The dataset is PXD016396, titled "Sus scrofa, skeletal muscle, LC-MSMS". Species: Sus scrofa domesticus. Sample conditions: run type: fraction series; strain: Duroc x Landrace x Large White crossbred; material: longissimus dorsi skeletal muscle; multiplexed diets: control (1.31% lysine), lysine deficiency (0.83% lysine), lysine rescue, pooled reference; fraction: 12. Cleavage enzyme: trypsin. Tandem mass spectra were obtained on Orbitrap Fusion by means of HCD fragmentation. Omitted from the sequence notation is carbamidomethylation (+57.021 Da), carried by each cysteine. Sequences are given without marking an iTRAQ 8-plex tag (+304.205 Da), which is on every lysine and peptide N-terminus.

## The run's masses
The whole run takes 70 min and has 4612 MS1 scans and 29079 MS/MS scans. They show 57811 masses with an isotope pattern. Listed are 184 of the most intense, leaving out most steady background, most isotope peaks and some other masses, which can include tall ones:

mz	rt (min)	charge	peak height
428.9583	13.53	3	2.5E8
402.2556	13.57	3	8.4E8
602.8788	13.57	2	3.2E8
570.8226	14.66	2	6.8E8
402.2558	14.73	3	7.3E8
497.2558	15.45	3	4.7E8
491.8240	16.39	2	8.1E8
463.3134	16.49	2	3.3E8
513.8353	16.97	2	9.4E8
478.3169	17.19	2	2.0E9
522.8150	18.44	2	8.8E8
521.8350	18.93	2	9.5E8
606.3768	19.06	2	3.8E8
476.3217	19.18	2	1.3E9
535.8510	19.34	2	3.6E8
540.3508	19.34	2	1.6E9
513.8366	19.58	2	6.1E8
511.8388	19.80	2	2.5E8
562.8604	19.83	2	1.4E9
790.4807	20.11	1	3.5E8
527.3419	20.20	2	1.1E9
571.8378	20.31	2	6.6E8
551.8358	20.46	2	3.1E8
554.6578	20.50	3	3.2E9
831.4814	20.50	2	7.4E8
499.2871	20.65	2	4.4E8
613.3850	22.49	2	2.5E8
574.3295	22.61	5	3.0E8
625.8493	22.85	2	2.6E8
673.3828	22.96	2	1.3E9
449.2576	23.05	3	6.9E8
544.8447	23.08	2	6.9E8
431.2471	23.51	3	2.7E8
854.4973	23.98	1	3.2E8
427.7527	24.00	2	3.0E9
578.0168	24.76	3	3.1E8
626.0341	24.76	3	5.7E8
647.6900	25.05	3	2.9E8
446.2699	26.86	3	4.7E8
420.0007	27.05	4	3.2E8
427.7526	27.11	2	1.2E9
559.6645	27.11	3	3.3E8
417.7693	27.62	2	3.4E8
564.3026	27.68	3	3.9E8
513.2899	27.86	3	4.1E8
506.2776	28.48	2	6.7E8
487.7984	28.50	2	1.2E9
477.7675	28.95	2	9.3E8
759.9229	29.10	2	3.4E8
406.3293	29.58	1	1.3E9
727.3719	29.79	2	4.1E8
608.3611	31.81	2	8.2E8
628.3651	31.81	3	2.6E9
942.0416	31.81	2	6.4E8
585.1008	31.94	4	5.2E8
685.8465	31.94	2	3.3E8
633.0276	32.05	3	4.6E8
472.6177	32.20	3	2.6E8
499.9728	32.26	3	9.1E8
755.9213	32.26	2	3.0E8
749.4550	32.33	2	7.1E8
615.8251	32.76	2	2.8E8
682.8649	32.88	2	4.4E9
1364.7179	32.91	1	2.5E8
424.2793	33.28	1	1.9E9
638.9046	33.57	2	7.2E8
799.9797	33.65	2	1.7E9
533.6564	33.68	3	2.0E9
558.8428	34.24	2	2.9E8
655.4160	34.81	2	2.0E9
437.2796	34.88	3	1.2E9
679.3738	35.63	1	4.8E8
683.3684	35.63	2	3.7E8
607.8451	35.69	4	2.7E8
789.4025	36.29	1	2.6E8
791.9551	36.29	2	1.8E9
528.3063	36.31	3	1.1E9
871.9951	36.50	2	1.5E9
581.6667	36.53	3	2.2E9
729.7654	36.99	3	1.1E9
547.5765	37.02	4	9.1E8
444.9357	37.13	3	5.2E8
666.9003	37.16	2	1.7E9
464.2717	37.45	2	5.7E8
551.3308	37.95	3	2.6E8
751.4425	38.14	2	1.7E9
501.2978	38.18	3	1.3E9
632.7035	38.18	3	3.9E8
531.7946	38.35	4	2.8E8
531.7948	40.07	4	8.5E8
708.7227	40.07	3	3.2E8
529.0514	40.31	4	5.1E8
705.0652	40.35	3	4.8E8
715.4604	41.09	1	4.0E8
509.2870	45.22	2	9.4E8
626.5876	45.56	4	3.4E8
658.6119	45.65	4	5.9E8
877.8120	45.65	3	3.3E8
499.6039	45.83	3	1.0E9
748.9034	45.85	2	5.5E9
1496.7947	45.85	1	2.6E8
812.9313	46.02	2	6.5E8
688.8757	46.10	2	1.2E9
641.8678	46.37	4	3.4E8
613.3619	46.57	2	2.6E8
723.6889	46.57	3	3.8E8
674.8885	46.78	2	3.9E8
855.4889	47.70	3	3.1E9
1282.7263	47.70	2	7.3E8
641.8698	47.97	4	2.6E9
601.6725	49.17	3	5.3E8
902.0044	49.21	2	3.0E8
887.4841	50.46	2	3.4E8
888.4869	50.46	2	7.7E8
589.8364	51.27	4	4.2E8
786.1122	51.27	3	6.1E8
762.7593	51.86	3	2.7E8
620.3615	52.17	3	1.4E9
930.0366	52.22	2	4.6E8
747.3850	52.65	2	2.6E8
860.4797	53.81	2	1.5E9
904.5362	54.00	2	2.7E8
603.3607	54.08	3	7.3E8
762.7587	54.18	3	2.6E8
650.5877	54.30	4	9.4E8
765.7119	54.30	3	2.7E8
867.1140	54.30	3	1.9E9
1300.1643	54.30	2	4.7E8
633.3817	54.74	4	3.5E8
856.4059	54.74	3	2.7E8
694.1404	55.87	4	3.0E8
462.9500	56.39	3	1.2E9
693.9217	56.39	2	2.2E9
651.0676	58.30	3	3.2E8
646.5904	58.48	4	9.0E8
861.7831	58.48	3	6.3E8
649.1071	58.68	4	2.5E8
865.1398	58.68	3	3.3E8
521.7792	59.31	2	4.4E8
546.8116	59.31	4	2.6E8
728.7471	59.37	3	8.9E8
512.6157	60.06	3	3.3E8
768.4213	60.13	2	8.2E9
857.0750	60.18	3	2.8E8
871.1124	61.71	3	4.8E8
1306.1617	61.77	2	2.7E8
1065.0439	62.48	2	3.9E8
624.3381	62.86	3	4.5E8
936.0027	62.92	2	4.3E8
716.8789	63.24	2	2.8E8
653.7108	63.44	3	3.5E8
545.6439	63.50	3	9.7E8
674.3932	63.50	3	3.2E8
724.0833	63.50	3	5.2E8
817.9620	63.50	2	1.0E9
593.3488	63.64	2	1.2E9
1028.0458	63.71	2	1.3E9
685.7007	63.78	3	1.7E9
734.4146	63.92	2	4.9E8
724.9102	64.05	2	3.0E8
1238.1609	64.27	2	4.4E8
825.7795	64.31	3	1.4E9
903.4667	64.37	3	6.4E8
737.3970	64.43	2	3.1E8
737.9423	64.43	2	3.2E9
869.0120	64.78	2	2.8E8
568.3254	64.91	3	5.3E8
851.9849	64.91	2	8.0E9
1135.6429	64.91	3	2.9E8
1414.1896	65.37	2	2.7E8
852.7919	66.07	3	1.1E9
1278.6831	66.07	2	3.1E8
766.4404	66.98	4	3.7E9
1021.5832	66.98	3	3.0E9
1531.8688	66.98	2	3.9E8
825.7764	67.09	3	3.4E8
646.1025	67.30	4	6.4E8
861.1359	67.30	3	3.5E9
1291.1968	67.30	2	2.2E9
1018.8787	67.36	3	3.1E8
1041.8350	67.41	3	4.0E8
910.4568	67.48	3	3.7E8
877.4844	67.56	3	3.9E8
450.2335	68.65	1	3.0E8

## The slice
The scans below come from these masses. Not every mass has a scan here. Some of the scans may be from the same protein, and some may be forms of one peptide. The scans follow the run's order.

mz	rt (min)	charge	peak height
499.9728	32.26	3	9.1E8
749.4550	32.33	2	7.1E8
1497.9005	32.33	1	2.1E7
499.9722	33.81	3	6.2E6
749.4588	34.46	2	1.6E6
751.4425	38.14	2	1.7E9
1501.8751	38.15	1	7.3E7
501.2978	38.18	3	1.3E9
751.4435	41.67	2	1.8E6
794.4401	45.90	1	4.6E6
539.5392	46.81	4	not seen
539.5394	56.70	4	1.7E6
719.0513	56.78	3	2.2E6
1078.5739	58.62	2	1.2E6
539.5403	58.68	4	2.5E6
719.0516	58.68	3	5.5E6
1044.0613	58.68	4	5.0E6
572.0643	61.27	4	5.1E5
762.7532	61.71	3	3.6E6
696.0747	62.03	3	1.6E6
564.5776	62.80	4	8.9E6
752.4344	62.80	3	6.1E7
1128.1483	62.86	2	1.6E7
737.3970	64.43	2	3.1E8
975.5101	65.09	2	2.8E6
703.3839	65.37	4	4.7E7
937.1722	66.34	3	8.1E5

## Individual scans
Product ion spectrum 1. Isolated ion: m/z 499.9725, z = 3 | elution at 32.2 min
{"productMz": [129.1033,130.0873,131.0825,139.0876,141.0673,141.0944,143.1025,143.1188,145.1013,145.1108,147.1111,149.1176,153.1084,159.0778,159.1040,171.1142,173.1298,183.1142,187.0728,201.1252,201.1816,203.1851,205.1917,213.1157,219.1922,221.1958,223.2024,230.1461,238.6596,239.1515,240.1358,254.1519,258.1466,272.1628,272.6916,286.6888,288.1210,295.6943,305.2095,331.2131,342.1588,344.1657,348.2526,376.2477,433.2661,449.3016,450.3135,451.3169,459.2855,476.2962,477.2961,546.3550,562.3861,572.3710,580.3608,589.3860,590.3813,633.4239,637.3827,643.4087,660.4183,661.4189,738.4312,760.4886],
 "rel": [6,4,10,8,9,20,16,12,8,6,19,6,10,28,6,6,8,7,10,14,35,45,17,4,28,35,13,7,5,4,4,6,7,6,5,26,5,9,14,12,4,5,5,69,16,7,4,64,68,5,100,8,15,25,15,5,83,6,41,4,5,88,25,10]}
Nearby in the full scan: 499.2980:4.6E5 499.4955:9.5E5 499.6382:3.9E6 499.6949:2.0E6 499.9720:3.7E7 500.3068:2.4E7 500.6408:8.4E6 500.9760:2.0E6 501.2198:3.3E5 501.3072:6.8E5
Candidates, best first:
1) ATIAVTGEK (confidence 99%)
From: Myosin-1 (MYH1, Q9TV61) (or a close relative)
Explained peaks:
mz,ion
451.3169,y1
580.3608,y2
637.3827,y3
738.4312,y4
376.2477,b1
477.2961,b2
590.3813,b3
661.4189,b4
760.4886,b5
459.2855,b2-H2O
572.3710,b3-H2O
643.4087,b4-H2O
348.2526,a1
449.3016,a2
562.3861,a3
633.4239,a4
131.0825,internal-TG-CO
141.0673,internal-TG-H2O
143.1188,internal-AV-CO
159.0778,internal-TG
171.1142,internal-AV
173.1298,internal-VT-CO
183.1142,internal-VT-H2O
187.0728,internal-GE
201.1252,internal-VT
240.1358,internal-VTG-H2O
254.1519,internal-AVT-H2O
258.1466,internal-VTG
272.1628,internal-AVT
288.1210,internal-TGE

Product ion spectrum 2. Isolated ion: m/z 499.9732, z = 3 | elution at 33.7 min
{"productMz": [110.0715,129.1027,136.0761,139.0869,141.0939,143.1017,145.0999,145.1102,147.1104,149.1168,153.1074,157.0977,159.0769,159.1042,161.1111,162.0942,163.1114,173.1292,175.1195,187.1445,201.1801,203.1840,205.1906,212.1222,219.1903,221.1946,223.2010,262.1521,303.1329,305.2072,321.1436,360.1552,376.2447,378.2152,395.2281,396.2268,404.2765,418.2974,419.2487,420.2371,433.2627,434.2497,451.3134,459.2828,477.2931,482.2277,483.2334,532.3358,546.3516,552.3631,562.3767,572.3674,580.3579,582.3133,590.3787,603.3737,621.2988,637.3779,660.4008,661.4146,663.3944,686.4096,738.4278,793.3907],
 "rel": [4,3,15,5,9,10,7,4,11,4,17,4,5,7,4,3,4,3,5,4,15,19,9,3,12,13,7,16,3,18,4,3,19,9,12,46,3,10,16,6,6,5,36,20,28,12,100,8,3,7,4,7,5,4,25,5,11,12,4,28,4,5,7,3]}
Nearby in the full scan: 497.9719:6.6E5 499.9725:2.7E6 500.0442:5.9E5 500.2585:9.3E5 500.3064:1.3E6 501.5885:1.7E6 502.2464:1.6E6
The same precursor as scan 1. The peaks in common include that scan's b1, b2, b3, b4, y1, y2, y3 and y4.
Candidates, best first:
1) ATIAVTGEK (confidence 99%)
From: Myosin-1 (MYH1, Q9TV61) (or a close relative)
Explained peaks:
mz,ion
451.3134,y1
580.3579,y2
637.3779,y3
738.4278,y4
419.2487,y5++
376.2447,b1
477.2931,b2
590.3787,b3
661.4146,b4
459.2828,b2-H2O
572.3674,b3-H2O
562.3767,a3

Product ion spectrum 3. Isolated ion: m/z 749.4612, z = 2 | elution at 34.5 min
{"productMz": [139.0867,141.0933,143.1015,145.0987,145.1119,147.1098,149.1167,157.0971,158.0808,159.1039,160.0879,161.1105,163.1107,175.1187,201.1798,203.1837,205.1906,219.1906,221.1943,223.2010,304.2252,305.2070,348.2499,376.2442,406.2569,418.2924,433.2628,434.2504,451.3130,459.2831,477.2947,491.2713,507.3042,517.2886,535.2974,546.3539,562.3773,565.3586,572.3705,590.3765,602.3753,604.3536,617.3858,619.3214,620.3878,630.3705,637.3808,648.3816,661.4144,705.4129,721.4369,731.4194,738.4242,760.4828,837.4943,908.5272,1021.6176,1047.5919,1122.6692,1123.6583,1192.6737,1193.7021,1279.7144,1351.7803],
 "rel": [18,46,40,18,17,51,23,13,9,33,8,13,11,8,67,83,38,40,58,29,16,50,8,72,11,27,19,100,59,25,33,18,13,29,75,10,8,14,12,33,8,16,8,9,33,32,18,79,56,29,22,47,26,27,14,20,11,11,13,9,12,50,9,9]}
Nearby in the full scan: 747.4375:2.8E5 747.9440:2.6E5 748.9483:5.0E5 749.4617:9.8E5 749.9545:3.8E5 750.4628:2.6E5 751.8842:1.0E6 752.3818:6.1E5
The same neutral mass as scan 2, at another charge. The peaks in common include that scan's b1, b2, b3, b4, y1, y3 and y4.
Candidates, best first:
1) ATIAVTGEK (confidence 99%)
From: Myosin-1 (MYH1, Q9TV61) (or a close relative)
Explained peaks:
mz,ion
451.3130,y1
637.3808,y3
738.4242,y4
837.4943,y5
908.5272,y6
1021.6176,y7
1122.6692,y8
376.2442,b1
477.2947,b2
590.3765,b3
661.4144,b4
760.4828,b5
1047.5919,b8
459.2831,b2-H2O
572.3705,b3-H2O
348.2499,a1
562.3773,a3

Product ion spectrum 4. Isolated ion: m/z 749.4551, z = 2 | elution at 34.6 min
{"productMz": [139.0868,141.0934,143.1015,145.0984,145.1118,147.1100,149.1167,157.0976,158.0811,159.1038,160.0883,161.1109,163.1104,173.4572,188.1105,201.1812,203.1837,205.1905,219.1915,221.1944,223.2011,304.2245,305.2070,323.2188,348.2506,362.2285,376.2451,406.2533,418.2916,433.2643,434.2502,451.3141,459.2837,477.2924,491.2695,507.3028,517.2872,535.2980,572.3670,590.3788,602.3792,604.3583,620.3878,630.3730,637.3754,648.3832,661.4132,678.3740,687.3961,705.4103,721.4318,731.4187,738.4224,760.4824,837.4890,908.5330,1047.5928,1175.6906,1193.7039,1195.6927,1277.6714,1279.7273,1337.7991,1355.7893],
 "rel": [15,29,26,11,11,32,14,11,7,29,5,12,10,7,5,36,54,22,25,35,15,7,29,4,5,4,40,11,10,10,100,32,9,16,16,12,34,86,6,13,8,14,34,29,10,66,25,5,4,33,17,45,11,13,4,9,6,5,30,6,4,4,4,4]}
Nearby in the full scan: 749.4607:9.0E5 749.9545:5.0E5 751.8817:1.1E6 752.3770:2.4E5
The same neutral mass as scan 1, at another charge, but 2 min later. Recurring here: scan 1's b1, b2, b3, b4, b5, y1, y3 and y4.
Candidates, best first:
1) ATIAVTGEK (confidence 99%)
From: Myosin-1 (MYH1, Q9TV61) (or a close relative)
Explained peaks:
mz,ion
451.3141,y1
637.3754,y3
738.4224,y4
837.4890,y5
908.5330,y6
376.2451,b1
477.2924,b2
590.3788,b3
661.4132,b4
760.4824,b5
1047.5928,b8
459.2837,b2-H2O
572.3670,b3-H2O
348.2506,a1

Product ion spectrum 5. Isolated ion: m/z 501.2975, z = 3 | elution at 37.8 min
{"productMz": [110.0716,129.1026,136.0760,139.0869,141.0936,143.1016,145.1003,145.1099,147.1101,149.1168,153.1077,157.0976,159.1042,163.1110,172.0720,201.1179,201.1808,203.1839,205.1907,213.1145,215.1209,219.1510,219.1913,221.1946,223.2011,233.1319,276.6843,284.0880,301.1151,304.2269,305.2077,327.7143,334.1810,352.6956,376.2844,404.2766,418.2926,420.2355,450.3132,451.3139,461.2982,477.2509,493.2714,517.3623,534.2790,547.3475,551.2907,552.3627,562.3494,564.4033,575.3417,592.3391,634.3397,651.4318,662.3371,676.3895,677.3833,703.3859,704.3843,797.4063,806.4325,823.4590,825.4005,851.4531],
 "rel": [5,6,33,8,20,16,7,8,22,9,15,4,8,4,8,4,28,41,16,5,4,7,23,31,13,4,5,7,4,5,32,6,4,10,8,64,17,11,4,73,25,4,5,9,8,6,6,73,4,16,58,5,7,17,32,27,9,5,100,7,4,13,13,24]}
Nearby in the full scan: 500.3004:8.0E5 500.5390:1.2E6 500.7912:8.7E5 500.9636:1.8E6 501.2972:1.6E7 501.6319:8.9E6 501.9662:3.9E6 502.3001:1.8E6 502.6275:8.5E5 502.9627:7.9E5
Candidates, best first:
1) VGNEFVTK (confidence 99%)
From: Myosin-1 (MYH1, Q9TV61) (or a close relative)
Explained peaks:
mz,ion
451.3139,y1
552.3627,y2
276.6843,y2++
651.4318,y3
404.2766,b1
461.2982,b2
575.3417,b3
704.3843,b4
851.4531,b5
376.2844,a1
547.3475,a3
676.3895,a4
823.4590,a5
172.0720,internal-GN
301.1151,internal-GNE

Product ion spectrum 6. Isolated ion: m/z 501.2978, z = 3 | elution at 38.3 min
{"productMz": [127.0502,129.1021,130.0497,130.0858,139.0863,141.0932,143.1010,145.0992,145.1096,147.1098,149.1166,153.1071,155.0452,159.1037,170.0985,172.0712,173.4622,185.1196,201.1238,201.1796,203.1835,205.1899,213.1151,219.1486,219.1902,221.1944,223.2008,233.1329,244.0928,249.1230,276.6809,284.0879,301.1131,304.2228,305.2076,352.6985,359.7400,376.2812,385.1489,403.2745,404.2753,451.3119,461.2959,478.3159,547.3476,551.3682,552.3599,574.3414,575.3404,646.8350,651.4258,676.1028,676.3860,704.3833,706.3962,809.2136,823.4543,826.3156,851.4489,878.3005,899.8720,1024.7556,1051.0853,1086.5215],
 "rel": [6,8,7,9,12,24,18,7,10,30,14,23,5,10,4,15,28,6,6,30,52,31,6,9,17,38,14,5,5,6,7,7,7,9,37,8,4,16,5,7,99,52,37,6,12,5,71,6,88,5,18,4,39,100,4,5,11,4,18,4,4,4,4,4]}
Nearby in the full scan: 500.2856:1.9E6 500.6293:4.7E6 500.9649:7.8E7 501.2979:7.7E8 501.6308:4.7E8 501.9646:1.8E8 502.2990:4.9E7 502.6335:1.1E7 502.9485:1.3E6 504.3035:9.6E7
Same precursor as scan 5 and at about the same time. The peaks in common include that scan's b2, b3, b4, b5, y1, y2, y2++ and y3.
Candidates, best first:
1) VGNEFVTK (confidence 99%)
From: Myosin-1 (MYH1, Q9TV61) (or a close relative)
Explained peaks:
mz,ion
451.3119,y1
552.3599,y2
276.6809,y2++
651.4258,y3
404.2753,b1
461.2959,b2
575.3404,b3
704.3833,b4
851.4489,b5
376.2812,a1
547.3476,a3
676.3860,a4
823.4543,a5
172.0712,internal-GN
301.1131,internal-GNE
305.2076,intact tag

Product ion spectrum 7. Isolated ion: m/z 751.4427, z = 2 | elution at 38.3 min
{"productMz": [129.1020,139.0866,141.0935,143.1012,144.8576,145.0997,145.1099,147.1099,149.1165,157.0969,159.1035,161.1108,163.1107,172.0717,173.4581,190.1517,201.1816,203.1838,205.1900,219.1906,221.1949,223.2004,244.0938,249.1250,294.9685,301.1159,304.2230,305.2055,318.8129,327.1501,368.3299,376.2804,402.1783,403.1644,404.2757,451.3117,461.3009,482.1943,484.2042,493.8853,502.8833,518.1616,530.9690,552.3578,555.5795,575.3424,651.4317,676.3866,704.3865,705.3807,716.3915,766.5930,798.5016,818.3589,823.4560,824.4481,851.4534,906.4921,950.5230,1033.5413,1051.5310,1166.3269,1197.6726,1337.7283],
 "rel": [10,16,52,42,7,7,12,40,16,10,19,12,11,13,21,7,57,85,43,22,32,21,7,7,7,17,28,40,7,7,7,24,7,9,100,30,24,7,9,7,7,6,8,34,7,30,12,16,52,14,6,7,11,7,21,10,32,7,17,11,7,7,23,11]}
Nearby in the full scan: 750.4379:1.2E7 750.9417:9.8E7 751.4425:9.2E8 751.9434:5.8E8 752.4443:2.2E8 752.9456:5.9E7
The same neutral mass as scan 5, at another charge and at about the same time. Recurring here: scan 5's b1, b2, b3, b4, b5, y1, y2 and y3.
Candidates, best first:
1) VGNEFVTK (confidence 99%)
From: Myosin-1 (MYH1, Q9TV61) (or a close relative)
Explained peaks:
mz,ion
451.3117,y1
552.3578,y2
651.4317,y3
798.5016,y4
404.2757,b1
461.3009,b2
575.3424,b3
704.3865,b4
851.4534,b5
950.5230,b6
376.2804,a1
676.3866,a4
823.4560,a5
301.1159,internal-GNE

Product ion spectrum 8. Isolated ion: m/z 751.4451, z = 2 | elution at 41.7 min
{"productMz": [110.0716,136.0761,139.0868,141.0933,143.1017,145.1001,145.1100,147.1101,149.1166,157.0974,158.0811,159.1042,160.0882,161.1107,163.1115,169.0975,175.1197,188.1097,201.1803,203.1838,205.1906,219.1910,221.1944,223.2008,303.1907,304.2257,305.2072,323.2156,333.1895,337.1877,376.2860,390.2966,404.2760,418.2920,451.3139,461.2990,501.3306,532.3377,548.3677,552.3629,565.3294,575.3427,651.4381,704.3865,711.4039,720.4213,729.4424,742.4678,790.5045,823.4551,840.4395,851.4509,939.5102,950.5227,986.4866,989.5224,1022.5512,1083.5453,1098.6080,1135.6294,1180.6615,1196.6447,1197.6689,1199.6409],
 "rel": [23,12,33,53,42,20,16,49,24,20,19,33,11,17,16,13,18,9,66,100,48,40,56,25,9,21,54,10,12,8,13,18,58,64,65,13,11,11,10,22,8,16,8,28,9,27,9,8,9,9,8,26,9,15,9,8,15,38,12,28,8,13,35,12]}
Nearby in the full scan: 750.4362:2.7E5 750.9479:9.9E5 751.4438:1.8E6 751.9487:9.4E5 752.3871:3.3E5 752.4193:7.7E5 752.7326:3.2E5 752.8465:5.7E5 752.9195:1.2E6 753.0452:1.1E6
The same neutral mass as scan 6, at another charge, but 3 min later. Recurring here: that scan's b1, b2, b3, b4, b5, y1, y2 and y3.
Candidates, best first:
1) VGNEFVTK (confidence 99%)
From: Myosin-1 (MYH1, Q9TV61) (or a close relative)
Explained peaks:
mz,ion
451.3139,y1
552.3629,y2
651.4381,y3
1098.6080,y7
404.2760,b1
461.2990,b2
575.3427,b3
704.3865,b4
851.4509,b5
950.5227,b6
376.2860,a1
823.4551,a5

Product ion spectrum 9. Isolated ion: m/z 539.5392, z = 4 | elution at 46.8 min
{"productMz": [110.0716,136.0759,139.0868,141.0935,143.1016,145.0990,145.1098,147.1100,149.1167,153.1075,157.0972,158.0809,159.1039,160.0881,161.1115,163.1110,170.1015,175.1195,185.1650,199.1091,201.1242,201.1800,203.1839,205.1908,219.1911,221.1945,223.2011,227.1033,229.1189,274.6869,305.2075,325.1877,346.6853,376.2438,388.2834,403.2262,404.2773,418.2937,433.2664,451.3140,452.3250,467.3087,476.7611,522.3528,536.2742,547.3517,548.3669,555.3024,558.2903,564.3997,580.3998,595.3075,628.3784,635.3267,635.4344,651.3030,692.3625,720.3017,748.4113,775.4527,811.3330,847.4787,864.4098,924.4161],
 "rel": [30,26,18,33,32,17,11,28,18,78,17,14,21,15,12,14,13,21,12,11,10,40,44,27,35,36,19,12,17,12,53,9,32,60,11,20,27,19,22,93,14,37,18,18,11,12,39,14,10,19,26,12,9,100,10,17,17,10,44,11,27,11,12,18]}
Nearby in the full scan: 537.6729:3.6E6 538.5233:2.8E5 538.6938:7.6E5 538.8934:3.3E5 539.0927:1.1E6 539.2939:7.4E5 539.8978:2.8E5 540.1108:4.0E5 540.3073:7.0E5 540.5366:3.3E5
Candidates, best first:
1) SYHIFYQIM[Oxidation]SNK (confidence 98%)
From: Myosin-1 (MYH1, Q9TV61) (or a close relative)
Explained peaks:
mz,ion
451.3140,y1
555.3024,b2
692.3625,b3
346.6853,b3++
403.2262,b4++
476.7611,b5++
558.2903,b6++
110.0716,Imm-H
136.0759,Imm-Y

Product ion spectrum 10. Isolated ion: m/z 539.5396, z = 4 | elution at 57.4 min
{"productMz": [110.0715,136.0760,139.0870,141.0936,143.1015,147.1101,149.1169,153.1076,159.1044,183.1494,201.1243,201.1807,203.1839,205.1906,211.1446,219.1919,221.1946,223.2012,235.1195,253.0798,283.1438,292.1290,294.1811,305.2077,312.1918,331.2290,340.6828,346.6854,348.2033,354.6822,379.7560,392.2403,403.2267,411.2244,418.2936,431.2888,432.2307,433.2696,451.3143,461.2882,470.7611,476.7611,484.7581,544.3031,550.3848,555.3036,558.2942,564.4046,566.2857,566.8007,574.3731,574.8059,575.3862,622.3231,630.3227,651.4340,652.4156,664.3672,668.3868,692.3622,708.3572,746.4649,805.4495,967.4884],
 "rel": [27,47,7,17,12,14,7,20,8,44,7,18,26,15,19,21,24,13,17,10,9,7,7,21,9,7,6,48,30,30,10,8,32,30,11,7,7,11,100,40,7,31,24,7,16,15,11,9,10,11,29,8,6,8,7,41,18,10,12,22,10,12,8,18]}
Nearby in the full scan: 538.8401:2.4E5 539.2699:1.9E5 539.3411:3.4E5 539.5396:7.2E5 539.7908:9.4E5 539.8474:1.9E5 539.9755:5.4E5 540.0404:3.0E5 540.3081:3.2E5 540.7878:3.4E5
Same precursor as scan 9, but 11 min later. Recurring here: that scan's b2, b3, b3++, b4++, b5++, b6++ and y1.
Candidates, best first:
1) SYHIFYQIM[Oxidation]SNK (confidence 99%)
From: Myosin-1 (MYH1, Q9TV61) (or a close relative)
Explained peaks:
mz,ion
451.3143,y1
392.2403,b1
555.3036,b2
692.3622,b3
346.6854,b3++
805.4495,b4
403.2267,b4++
476.7611,b5++
558.2942,b6++
622.3231,b7++
664.3672,a3
110.0715,Imm-H
136.0760,Imm-Y

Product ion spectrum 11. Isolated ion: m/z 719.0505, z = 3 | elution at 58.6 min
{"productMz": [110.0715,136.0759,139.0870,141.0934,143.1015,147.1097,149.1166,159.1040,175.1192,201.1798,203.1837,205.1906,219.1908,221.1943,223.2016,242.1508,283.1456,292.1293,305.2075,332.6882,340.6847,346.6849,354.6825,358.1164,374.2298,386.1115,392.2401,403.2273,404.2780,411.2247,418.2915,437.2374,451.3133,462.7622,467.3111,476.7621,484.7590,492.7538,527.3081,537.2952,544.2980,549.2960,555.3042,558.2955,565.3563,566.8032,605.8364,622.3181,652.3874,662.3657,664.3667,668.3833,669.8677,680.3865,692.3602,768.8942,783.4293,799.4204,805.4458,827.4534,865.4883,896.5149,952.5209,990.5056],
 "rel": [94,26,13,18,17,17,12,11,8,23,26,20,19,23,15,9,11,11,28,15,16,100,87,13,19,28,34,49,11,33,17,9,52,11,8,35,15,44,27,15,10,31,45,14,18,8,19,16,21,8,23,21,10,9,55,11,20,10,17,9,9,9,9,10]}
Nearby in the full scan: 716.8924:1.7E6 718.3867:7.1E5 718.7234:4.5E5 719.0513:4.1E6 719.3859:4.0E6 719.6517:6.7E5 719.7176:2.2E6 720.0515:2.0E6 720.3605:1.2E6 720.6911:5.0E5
Same neutral mass as scan 10, in a different charge state. Shared peaks include that scan's b3, b3++, b4, b4++, b5++, b6++, b7++ and y1.
Candidates, best first:
1) SYHIFYQIM[Oxidation]SNK (confidence 99%)
From: Myosin-1 (MYH1, Q9TV61) (or a close relative)
Explained peaks:
mz,ion
451.3133,y1
565.3563,y2
652.3874,y3
799.4204,y4
392.2401,b1
555.3042,b2
692.3602,b3
346.6849,b3++
805.4458,b4
403.2273,b4++
952.5209,b5
476.7621,b5++
558.2955,b6++
622.3181,b7++
537.2952,b2-H2O
527.3081,a2
664.3667,a3
292.1293,internal-YQ
110.0715,Imm-H
136.0759,Imm-Y
305.2075,intact tag

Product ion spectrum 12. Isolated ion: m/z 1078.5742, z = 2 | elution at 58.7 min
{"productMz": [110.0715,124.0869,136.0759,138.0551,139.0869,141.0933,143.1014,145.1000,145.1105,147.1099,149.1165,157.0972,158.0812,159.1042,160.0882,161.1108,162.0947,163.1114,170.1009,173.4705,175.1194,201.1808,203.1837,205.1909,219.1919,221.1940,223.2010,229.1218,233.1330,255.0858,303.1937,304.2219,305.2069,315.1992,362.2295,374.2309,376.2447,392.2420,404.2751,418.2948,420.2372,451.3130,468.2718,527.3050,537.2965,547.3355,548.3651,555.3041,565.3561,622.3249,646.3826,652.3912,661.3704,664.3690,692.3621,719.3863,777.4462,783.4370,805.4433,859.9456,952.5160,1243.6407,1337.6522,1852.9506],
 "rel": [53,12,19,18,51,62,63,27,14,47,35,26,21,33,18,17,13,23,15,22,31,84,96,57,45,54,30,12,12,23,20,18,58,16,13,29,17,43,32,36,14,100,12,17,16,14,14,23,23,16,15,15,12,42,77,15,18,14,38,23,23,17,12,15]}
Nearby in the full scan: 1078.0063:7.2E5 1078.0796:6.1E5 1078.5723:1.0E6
Candidates, best first:
1) SYHIFYQIM[Oxidation]SNK at M+1 (confidence 99%)
From: Myosin-1 (MYH1, Q9TV61) (or a close relative)
Explained peaks:
mz,ion
451.3130,y1
565.3561,y2
652.3912,y3
392.2420,b1
555.3041,b2
692.3621,b3
805.4433,b4
952.5160,b5
1243.6407,b7
622.3249,b7++
537.2965,b2-H2O
527.3050,a2
664.3690,a3
777.4462,a4
110.0715,Imm-H
136.0759,Imm-Y

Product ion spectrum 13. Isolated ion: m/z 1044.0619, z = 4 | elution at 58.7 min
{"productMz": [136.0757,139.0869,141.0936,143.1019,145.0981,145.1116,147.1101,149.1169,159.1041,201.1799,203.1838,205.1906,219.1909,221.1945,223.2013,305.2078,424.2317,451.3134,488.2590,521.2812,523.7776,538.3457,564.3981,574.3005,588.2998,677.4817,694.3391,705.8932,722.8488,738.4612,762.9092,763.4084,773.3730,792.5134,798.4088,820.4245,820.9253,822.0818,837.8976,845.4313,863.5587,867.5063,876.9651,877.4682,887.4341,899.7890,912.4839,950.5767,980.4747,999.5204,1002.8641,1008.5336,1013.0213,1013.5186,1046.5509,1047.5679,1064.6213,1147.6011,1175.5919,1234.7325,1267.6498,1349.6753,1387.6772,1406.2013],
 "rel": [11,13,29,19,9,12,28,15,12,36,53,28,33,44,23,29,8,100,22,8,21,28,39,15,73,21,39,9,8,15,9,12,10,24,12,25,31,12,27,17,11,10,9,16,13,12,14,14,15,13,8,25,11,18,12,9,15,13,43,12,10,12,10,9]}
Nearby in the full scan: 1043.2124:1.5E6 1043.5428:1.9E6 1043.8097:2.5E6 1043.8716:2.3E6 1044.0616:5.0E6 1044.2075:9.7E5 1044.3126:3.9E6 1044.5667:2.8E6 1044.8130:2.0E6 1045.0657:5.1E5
Candidates, best first:
1) QREEQAEPDGTEVADKAAYLQGLNSADLLK at M+1 (confidence 98%)
From: Myosin-1 (MYH1, Q9TV61) (or a close relative)
Explained peaks:
mz,ion
451.3134,y1
564.3981,y2
677.4817,y3
792.5134,y4
863.5587,y5
950.5767,y6
1064.6213,y7
1234.7325,y9
424.2317,b4++
488.2590,b5++
1046.5509,b6
523.7776,b6++
1175.5919,b7
588.2998,b7++
1387.6772,b9
694.3391,b9++
722.8488,b10++
773.3730,b11++
837.8976,b12++
887.4341,b13++
980.4747,b15++
1267.6498,b18++
845.4313,b18+++
899.7890,b19+++
1147.6011,a7
136.0757,Imm-Y

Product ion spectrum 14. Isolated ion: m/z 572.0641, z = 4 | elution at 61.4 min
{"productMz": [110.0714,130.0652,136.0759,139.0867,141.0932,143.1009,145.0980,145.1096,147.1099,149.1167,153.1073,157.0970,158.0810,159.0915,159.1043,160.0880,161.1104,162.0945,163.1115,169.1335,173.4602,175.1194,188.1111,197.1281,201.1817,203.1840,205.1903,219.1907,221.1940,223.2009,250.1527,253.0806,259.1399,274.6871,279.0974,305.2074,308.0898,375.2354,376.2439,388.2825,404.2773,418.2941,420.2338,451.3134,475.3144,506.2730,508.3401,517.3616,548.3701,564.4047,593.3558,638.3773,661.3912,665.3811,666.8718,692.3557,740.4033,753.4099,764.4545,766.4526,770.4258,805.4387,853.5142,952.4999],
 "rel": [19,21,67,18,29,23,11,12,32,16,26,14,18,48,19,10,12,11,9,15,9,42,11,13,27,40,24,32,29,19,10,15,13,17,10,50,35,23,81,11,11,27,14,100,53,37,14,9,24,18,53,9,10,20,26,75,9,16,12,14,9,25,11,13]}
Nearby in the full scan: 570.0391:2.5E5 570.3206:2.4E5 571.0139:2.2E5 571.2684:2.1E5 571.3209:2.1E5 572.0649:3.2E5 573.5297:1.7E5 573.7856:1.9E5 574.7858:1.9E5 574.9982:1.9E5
Candidates, best first:
1) AVYDKM[Oxidation]FLWMVTR at M+1 (confidence 99%)
From: Myosin-1 (MYH1, Q9TV61) (or a close relative)
Explained peaks:
mz,ion
175.1194,y1
375.2354,y3
506.2730,y4
692.3557,y5
805.4387,y6
952.4999,y7
376.2439,b1
475.3144,b2
638.3773,b3
753.4099,b4
593.3558,b5++
666.8718,b6++
740.4033,b7++
259.1399,y2-NH3
136.0759,Imm-Y
159.0915,Imm-W

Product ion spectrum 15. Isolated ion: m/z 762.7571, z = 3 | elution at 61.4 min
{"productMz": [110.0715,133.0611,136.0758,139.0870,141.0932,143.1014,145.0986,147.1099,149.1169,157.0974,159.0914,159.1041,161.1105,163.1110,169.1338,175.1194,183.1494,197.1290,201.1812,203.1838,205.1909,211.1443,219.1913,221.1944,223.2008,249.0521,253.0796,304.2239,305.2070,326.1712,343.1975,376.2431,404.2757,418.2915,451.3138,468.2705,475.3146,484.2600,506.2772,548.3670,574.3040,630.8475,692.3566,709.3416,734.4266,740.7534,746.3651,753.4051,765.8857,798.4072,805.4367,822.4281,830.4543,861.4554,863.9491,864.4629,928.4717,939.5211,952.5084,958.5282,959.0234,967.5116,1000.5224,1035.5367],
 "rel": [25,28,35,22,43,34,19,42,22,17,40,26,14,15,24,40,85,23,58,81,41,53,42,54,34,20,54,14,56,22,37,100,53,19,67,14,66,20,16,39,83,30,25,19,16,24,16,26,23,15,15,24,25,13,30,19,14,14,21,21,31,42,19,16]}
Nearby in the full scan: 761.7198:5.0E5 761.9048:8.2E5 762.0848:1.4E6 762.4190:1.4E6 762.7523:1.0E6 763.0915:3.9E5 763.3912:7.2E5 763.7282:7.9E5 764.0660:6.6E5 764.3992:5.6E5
Candidates, best first:
1) AVYDKM[Oxidation]FLWMVTR at M+2 (confidence 99%)
From: Myosin-1 (MYH1, Q9TV61) (or a close relative)
Explained peaks:
mz,ion
175.1194,y1
506.2772,y4
692.3566,y5
805.4367,y6
952.5084,y7
376.2431,b1
475.3146,b2
753.4051,b4
1035.5367,y8-CH4SO
740.7534,precursor-CH4SO+++
136.0758,Imm-Y
159.0914,Imm-W

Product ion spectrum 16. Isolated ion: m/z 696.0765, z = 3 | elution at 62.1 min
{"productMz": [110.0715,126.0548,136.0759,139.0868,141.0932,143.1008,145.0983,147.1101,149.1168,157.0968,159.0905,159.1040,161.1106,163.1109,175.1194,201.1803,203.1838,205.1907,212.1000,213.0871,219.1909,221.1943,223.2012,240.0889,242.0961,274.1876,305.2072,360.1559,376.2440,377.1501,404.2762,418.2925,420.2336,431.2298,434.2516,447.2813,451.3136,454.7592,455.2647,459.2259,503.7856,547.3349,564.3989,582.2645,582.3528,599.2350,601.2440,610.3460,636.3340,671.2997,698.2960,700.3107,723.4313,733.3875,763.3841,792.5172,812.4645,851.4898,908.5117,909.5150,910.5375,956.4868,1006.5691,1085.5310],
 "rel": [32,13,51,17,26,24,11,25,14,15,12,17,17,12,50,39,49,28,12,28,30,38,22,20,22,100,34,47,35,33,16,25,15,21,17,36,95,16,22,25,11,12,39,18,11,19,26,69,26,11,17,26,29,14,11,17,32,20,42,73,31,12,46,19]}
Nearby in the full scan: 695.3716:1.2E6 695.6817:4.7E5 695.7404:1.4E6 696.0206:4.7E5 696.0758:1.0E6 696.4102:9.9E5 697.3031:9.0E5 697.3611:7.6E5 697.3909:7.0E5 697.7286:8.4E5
Candidates, best first:
1) AAYLQGLNSADLLK at M+1 (confidence 95%)
From: Myosin-1 (MYH1, Q9TV61) (or a close relative)
Explained peaks:
mz,ion
451.3136,y1
564.3989,y2
792.5172,y4
376.2440,b1
447.2813,b2
610.3460,b3
723.4313,b4
851.4898,b5
908.5117,b6
274.1876,y2-NH3++
582.3528,a3
136.0759,Imm-Y
909.5150,b6 isotope

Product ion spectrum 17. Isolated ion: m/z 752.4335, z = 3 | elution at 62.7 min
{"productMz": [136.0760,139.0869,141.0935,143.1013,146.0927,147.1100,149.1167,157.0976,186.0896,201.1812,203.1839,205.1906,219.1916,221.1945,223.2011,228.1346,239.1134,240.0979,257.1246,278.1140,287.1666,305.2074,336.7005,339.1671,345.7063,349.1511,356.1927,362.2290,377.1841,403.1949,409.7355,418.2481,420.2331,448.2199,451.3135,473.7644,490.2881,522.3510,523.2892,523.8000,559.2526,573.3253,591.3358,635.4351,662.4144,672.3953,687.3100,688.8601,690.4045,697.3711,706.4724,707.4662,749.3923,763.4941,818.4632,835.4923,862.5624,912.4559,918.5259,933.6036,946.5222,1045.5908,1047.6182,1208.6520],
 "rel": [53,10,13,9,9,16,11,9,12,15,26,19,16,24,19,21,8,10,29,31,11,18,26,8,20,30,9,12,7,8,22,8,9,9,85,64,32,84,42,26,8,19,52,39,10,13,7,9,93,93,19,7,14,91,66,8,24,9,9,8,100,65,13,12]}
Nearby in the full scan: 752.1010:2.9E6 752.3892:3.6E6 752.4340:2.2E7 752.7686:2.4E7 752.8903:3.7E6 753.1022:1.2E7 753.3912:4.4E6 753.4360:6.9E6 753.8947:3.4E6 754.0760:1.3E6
Candidates, best first:
1) GQTVQQVYNAVGALAK (confidence 99%)
From: Myosin-1 (MYH1, Q9TV61) (or a close relative)
Explained peaks:
mz,ion
451.3135,y1
522.3510,y2
635.4351,y3
706.4724,y4
763.4941,y5
862.5624,y6
933.6036,y7
362.2290,b1
490.2881,b2
591.3358,b3
690.4045,b4
818.4632,b5
946.5222,b6
1045.5908,b7
1208.6520,b8
573.3253,b3-H2O
672.3953,b4-H2O
662.4144,a4
918.5259,a6
157.0976,internal-VG
228.1346,internal-VQ
257.1246,internal-QQ
278.1140,internal-YN
349.1511,internal-YNA
356.1927,internal-VQQ
448.2199,internal-VYNA
136.0760,Imm-Y

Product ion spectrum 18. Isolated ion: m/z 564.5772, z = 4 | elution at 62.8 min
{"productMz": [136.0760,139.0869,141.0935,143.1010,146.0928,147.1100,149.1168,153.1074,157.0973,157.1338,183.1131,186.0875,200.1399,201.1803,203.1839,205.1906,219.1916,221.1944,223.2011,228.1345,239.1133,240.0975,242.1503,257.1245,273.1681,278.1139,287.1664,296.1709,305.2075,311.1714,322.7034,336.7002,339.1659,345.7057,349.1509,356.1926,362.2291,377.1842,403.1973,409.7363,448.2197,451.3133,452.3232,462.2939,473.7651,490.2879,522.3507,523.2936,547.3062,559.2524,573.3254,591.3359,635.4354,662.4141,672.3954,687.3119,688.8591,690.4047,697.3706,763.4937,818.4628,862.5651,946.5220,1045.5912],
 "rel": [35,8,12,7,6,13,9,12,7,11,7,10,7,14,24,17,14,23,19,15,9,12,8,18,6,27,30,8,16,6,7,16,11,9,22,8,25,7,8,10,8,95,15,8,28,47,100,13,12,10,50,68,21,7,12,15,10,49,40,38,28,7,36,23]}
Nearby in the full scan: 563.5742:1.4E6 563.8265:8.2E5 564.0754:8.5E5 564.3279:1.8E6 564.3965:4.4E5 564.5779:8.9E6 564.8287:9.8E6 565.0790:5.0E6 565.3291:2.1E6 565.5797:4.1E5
Same neutral mass as scan 17, at another charge and at about the same time. The peaks in common include scan 17's b5, b6, b7, y1, y2, y3, y5 and y6.
Candidates, best first:
1) GQTVQQVYNAVGALAK (confidence 99%)
From: Myosin-1 (MYH1, Q9TV61) (or a close relative)
Explained peaks:
mz,ion
451.3133,y1
522.3507,y2
635.4354,y3
763.4937,y5
862.5651,y6
362.2291,b1
490.2879,b2
591.3359,b3
690.4047,b4
818.4628,b5
946.5220,b6
1045.5912,b7
573.3254,b3-H2O
672.3954,b4-H2O
462.2939,a2
662.4141,a4
157.0973,internal-VG
186.0875,internal-NA
200.1399,internal-VQ-CO
228.1345,internal-VQ
242.1503,internal-GAL
257.1245,internal-QQ
278.1139,internal-YN
349.1509,internal-YNA
356.1926,internal-VQQ
448.2197,internal-VYNA
136.0760,Imm-Y

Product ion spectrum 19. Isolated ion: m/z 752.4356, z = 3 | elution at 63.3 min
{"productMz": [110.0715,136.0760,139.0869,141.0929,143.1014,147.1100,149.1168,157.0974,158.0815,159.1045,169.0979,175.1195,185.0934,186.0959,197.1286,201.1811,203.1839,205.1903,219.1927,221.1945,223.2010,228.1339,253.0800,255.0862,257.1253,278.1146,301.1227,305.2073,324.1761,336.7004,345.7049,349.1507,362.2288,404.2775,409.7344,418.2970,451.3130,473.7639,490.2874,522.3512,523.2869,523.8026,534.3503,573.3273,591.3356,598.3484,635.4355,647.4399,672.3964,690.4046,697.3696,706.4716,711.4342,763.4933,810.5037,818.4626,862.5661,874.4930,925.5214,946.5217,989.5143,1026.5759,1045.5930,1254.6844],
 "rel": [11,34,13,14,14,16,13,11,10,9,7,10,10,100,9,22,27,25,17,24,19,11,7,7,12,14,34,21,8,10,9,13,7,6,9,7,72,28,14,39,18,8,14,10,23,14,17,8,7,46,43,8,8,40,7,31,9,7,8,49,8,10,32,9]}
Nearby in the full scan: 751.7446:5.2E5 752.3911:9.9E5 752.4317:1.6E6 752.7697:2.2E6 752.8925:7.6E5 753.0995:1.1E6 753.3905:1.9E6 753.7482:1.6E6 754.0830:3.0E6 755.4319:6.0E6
Same neutral mass as scan 18, in a different charge state and at about the same time. Shared peaks include that scan's b5, b6, b7, y1, y2, y3, y5 and y6.
Candidates, best first:
1) GQTVQQVYNAVGALAK (confidence 99%)
From: Myosin-1 (MYH1, Q9TV61) (or a close relative)
Explained peaks:
mz,ion
451.3130,y1
522.3512,y2
635.4355,y3
706.4716,y4
763.4933,y5
862.5661,y6
362.2288,b1
490.2874,b2
591.3356,b3
690.4046,b4
818.4626,b5
946.5217,b6
1045.5930,b7
874.4930,y14-H2O++
573.3273,b3-H2O
672.3964,b4-H2O
228.1339,internal-AVG
349.1507,internal-YNA
136.0760,Imm-Y

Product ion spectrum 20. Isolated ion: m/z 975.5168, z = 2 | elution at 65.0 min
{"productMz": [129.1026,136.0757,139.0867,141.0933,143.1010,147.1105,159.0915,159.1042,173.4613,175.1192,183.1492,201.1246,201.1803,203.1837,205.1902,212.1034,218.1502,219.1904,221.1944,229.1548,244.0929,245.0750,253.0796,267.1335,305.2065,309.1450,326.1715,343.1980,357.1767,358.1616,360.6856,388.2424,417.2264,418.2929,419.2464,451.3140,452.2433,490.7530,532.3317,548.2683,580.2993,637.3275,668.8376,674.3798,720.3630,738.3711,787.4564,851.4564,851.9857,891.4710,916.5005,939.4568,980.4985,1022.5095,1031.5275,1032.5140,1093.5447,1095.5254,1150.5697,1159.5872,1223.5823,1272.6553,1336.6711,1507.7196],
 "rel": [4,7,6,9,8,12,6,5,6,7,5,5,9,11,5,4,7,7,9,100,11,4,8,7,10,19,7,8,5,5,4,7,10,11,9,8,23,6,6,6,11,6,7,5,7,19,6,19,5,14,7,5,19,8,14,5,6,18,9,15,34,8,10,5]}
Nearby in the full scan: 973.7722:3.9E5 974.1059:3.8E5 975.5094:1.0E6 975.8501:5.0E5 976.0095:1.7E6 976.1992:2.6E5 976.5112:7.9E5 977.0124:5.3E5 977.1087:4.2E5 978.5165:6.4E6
Candidates, best first:
1) M[Oxidation]QGTLEDQIISANPL (confidence 90%)
From: Myosin-1 (MYH1, Q9TV61) (or a close relative)
Explained peaks:
mz,ion
229.1548,y2
343.1980,y3
452.2433,b1
580.2993,b2
637.3275,b3
738.3711,b4
851.4564,b5
980.4985,b6
1095.5254,b7
1223.5823,b8
1336.6711,b9
326.1715,y3-NH3
674.3798,b4-CH4SO
720.3630,b4-H2O
787.4564,b5-CH4SO
916.5005,b6-CH4SO
1031.5275,b7-CH4SO
1159.5872,b8-CH4SO
201.1246,internal-IS
212.1034,internal-NP
244.0929,internal-DQ
245.0750,internal-ED
357.1767,internal-DQI
358.1616,internal-LED

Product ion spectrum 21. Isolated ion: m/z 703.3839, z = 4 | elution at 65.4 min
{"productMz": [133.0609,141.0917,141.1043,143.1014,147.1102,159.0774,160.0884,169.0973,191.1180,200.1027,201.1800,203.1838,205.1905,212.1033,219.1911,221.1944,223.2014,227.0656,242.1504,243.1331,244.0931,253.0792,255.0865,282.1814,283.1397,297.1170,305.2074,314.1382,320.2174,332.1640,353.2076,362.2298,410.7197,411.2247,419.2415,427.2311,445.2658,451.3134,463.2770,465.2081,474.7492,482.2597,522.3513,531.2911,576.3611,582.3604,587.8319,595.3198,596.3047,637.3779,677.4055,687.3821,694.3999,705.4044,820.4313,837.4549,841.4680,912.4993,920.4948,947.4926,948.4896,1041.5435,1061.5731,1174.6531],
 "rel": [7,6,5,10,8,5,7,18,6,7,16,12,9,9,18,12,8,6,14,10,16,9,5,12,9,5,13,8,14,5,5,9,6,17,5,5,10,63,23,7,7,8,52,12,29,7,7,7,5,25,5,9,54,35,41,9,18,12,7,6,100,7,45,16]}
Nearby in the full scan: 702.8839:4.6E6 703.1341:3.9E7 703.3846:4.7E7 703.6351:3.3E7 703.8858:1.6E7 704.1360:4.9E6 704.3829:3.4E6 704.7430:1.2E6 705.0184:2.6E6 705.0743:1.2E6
Candidates, best first:
1) GTLEDQIISANPLLEAFGN[Deamidated]AK (confidence 99%)
From: Myosin-1 (MYH1, Q9TV61) (or a close relative)
Explained peaks:
mz,ion
451.3134,y1
522.3513,y2
637.3779,y3
694.3999,y4
841.4680,y5
912.4993,y6
1041.5435,y7
362.2298,b1
463.2770,b2
576.3611,b3
705.4044,b4
820.4313,b5
948.4896,b6
1061.5731,b7
1174.6531,b8
445.2658,b2-H2O
687.3821,b4-H2O
677.4055,a4
920.4948,a6
212.1033,internal-NP
242.1504,internal-QI
243.1331,internal-LE
244.0931,internal-DQ
283.1397,internal-ANP

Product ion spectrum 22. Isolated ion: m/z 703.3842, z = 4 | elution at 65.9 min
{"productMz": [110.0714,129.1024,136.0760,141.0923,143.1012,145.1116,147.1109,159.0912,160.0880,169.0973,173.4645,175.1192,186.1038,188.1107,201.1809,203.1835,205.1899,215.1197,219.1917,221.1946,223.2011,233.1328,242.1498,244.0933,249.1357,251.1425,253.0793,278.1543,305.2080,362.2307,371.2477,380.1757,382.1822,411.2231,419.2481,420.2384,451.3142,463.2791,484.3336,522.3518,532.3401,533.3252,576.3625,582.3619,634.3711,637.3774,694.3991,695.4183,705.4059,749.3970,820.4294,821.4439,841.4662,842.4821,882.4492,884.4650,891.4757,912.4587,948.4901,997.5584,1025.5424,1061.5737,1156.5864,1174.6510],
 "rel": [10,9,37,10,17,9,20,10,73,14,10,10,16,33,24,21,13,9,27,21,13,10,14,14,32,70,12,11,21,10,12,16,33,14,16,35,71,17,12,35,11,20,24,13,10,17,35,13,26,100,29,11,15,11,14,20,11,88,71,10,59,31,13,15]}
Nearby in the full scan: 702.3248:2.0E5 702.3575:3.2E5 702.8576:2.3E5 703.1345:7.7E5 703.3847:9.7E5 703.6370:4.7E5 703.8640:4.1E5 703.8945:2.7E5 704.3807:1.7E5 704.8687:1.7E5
Same precursor as scan 21 and at about the same time. Shared peaks include scan 21's b6, b7, b8, y1, y2, y3, y4 and y5.
Candidates, best first:
1) GTLEDQIISANPLLEAFGN[Deamidated]AK (confidence 99%)
From: Myosin-1 (MYH1, Q9TV61) (or a close relative)
Explained peaks:
mz,ion
451.3142,y1
522.3518,y2
637.3774,y3
694.3991,y4
841.4662,y5
362.2307,b1
463.2791,b2
576.3625,b3
705.4059,b4
820.4294,b5
948.4901,b6
1061.5737,b7
1174.6510,b8
244.0933,internal-GN[Deamidated]A
305.2080,intact tag

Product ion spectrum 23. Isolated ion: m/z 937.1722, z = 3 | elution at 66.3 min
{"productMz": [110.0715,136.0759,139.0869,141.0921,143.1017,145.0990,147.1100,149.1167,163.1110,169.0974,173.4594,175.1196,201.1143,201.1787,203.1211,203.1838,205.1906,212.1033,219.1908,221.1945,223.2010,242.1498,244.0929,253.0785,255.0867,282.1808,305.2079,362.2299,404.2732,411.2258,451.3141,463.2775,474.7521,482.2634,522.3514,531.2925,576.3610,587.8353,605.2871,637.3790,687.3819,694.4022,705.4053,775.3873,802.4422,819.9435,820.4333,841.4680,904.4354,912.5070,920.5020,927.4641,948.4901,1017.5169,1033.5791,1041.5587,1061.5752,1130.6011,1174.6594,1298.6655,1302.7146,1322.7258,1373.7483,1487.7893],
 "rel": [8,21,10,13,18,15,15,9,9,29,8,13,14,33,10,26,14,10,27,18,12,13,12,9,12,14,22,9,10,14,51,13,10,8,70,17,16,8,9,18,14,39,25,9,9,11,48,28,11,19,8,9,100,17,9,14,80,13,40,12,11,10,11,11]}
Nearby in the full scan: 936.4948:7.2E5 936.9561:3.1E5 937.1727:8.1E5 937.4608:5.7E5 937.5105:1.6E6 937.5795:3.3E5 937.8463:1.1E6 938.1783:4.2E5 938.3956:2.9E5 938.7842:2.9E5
Candidates, best first:
1) GTLEDQIIQANPALEAFGNAK at M+1 (confidence 90%)
From: Myosin-7 (MYH7, P79293)
Explained peaks:
mz,ion
451.3141,y1
522.3514,y2
362.2299,b1
463.2775,b2
576.3610,b3
705.4053,b4
820.4333,b5
948.4901,b6
1061.5752,b7
1174.6594,b8
1302.7146,b9
1373.7483,b10
1487.7893,b11
1033.5791,a7
282.1808,internal-PAL
305.2079,intact tag

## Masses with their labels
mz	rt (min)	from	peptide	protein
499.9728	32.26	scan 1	ATIAVTGEK	MYH1 (or a close relative)
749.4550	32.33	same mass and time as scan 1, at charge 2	ATIAVTGEK	MYH1 (or a close relative)
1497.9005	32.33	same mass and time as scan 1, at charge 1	ATIAVTGEK	MYH1 (or a close relative)
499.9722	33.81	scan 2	ATIAVTGEK	MYH1 (or a close relative)
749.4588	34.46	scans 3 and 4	ATIAVTGEK	MYH1 (or a close relative)
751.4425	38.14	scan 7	VGNEFVTK	MYH1 (or a close relative)
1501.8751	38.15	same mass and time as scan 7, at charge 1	VGNEFVTK	MYH1 (or a close relative)
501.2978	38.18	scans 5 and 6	VGNEFVTK	MYH1 (or a close relative)
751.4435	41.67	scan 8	VGNEFVTK	MYH1 (or a close relative)
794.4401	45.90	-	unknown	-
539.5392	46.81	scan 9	SYHIFYQIM[Oxidation]SNK	MYH1 (or a close relative)
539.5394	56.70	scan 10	SYHIFYQIM[Oxidation]SNK	MYH1 (or a close relative)
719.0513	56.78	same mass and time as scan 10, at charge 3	SYHIFYQIM[Oxidation]SNK	MYH1 (or a close relative)
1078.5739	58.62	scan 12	SYHIFYQIM[Oxidation]SNK at M+1	MYH1 (or a close relative)
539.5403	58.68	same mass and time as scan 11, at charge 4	SYHIFYQIM[Oxidation]SNK	MYH1 (or a close relative)
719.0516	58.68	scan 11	SYHIFYQIM[Oxidation]SNK	MYH1 (or a close relative)
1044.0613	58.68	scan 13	QREEQAEPDGTEVADKAAYLQGLNSADLLK at M+1	MYH1 (or a close relative)
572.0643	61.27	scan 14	AVYDKM[Oxidation]FLWMVTR at M+1	MYH1 (or a close relative)
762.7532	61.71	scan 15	AVYDKM[Oxidation]FLWMVTR at M+2	MYH1 (or a close relative)
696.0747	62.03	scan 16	AAYLQGLNSADLLK at M+1	MYH1 (or a close relative)
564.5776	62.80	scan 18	GQTVQQVYNAVGALAK	MYH1 (or a close relative)
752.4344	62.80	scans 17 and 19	GQTVQQVYNAVGALAK	MYH1 (or a close relative)
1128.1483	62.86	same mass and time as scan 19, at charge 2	GQTVQQVYNAVGALAK	MYH1 (or a close relative)
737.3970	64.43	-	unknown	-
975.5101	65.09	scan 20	M[Oxidation]QGTLEDQIISANPL	MYH1 (or a close relative)
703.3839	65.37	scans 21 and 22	GTLEDQIISANPLLEAFGN[Deamidated]AK	MYH1 (or a close relative)
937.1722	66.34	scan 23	GTLEDQIIQANPALEAFGNAK at M+1	MYH7

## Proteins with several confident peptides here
- Scans 1, 2, 3, 4, 5, 6, 7, 8, 9, 10, 11, 12, 13, 14, 15, 16, 17, 18, 19, 20, 21 and 22: 9 peptides of Myosin-1 (MYH1, Q9TV61). These scans cover residues 197-205, 215-237, 285-296, 371-400 and 409-445 of its 1939 residues. Each could also come from a close relative.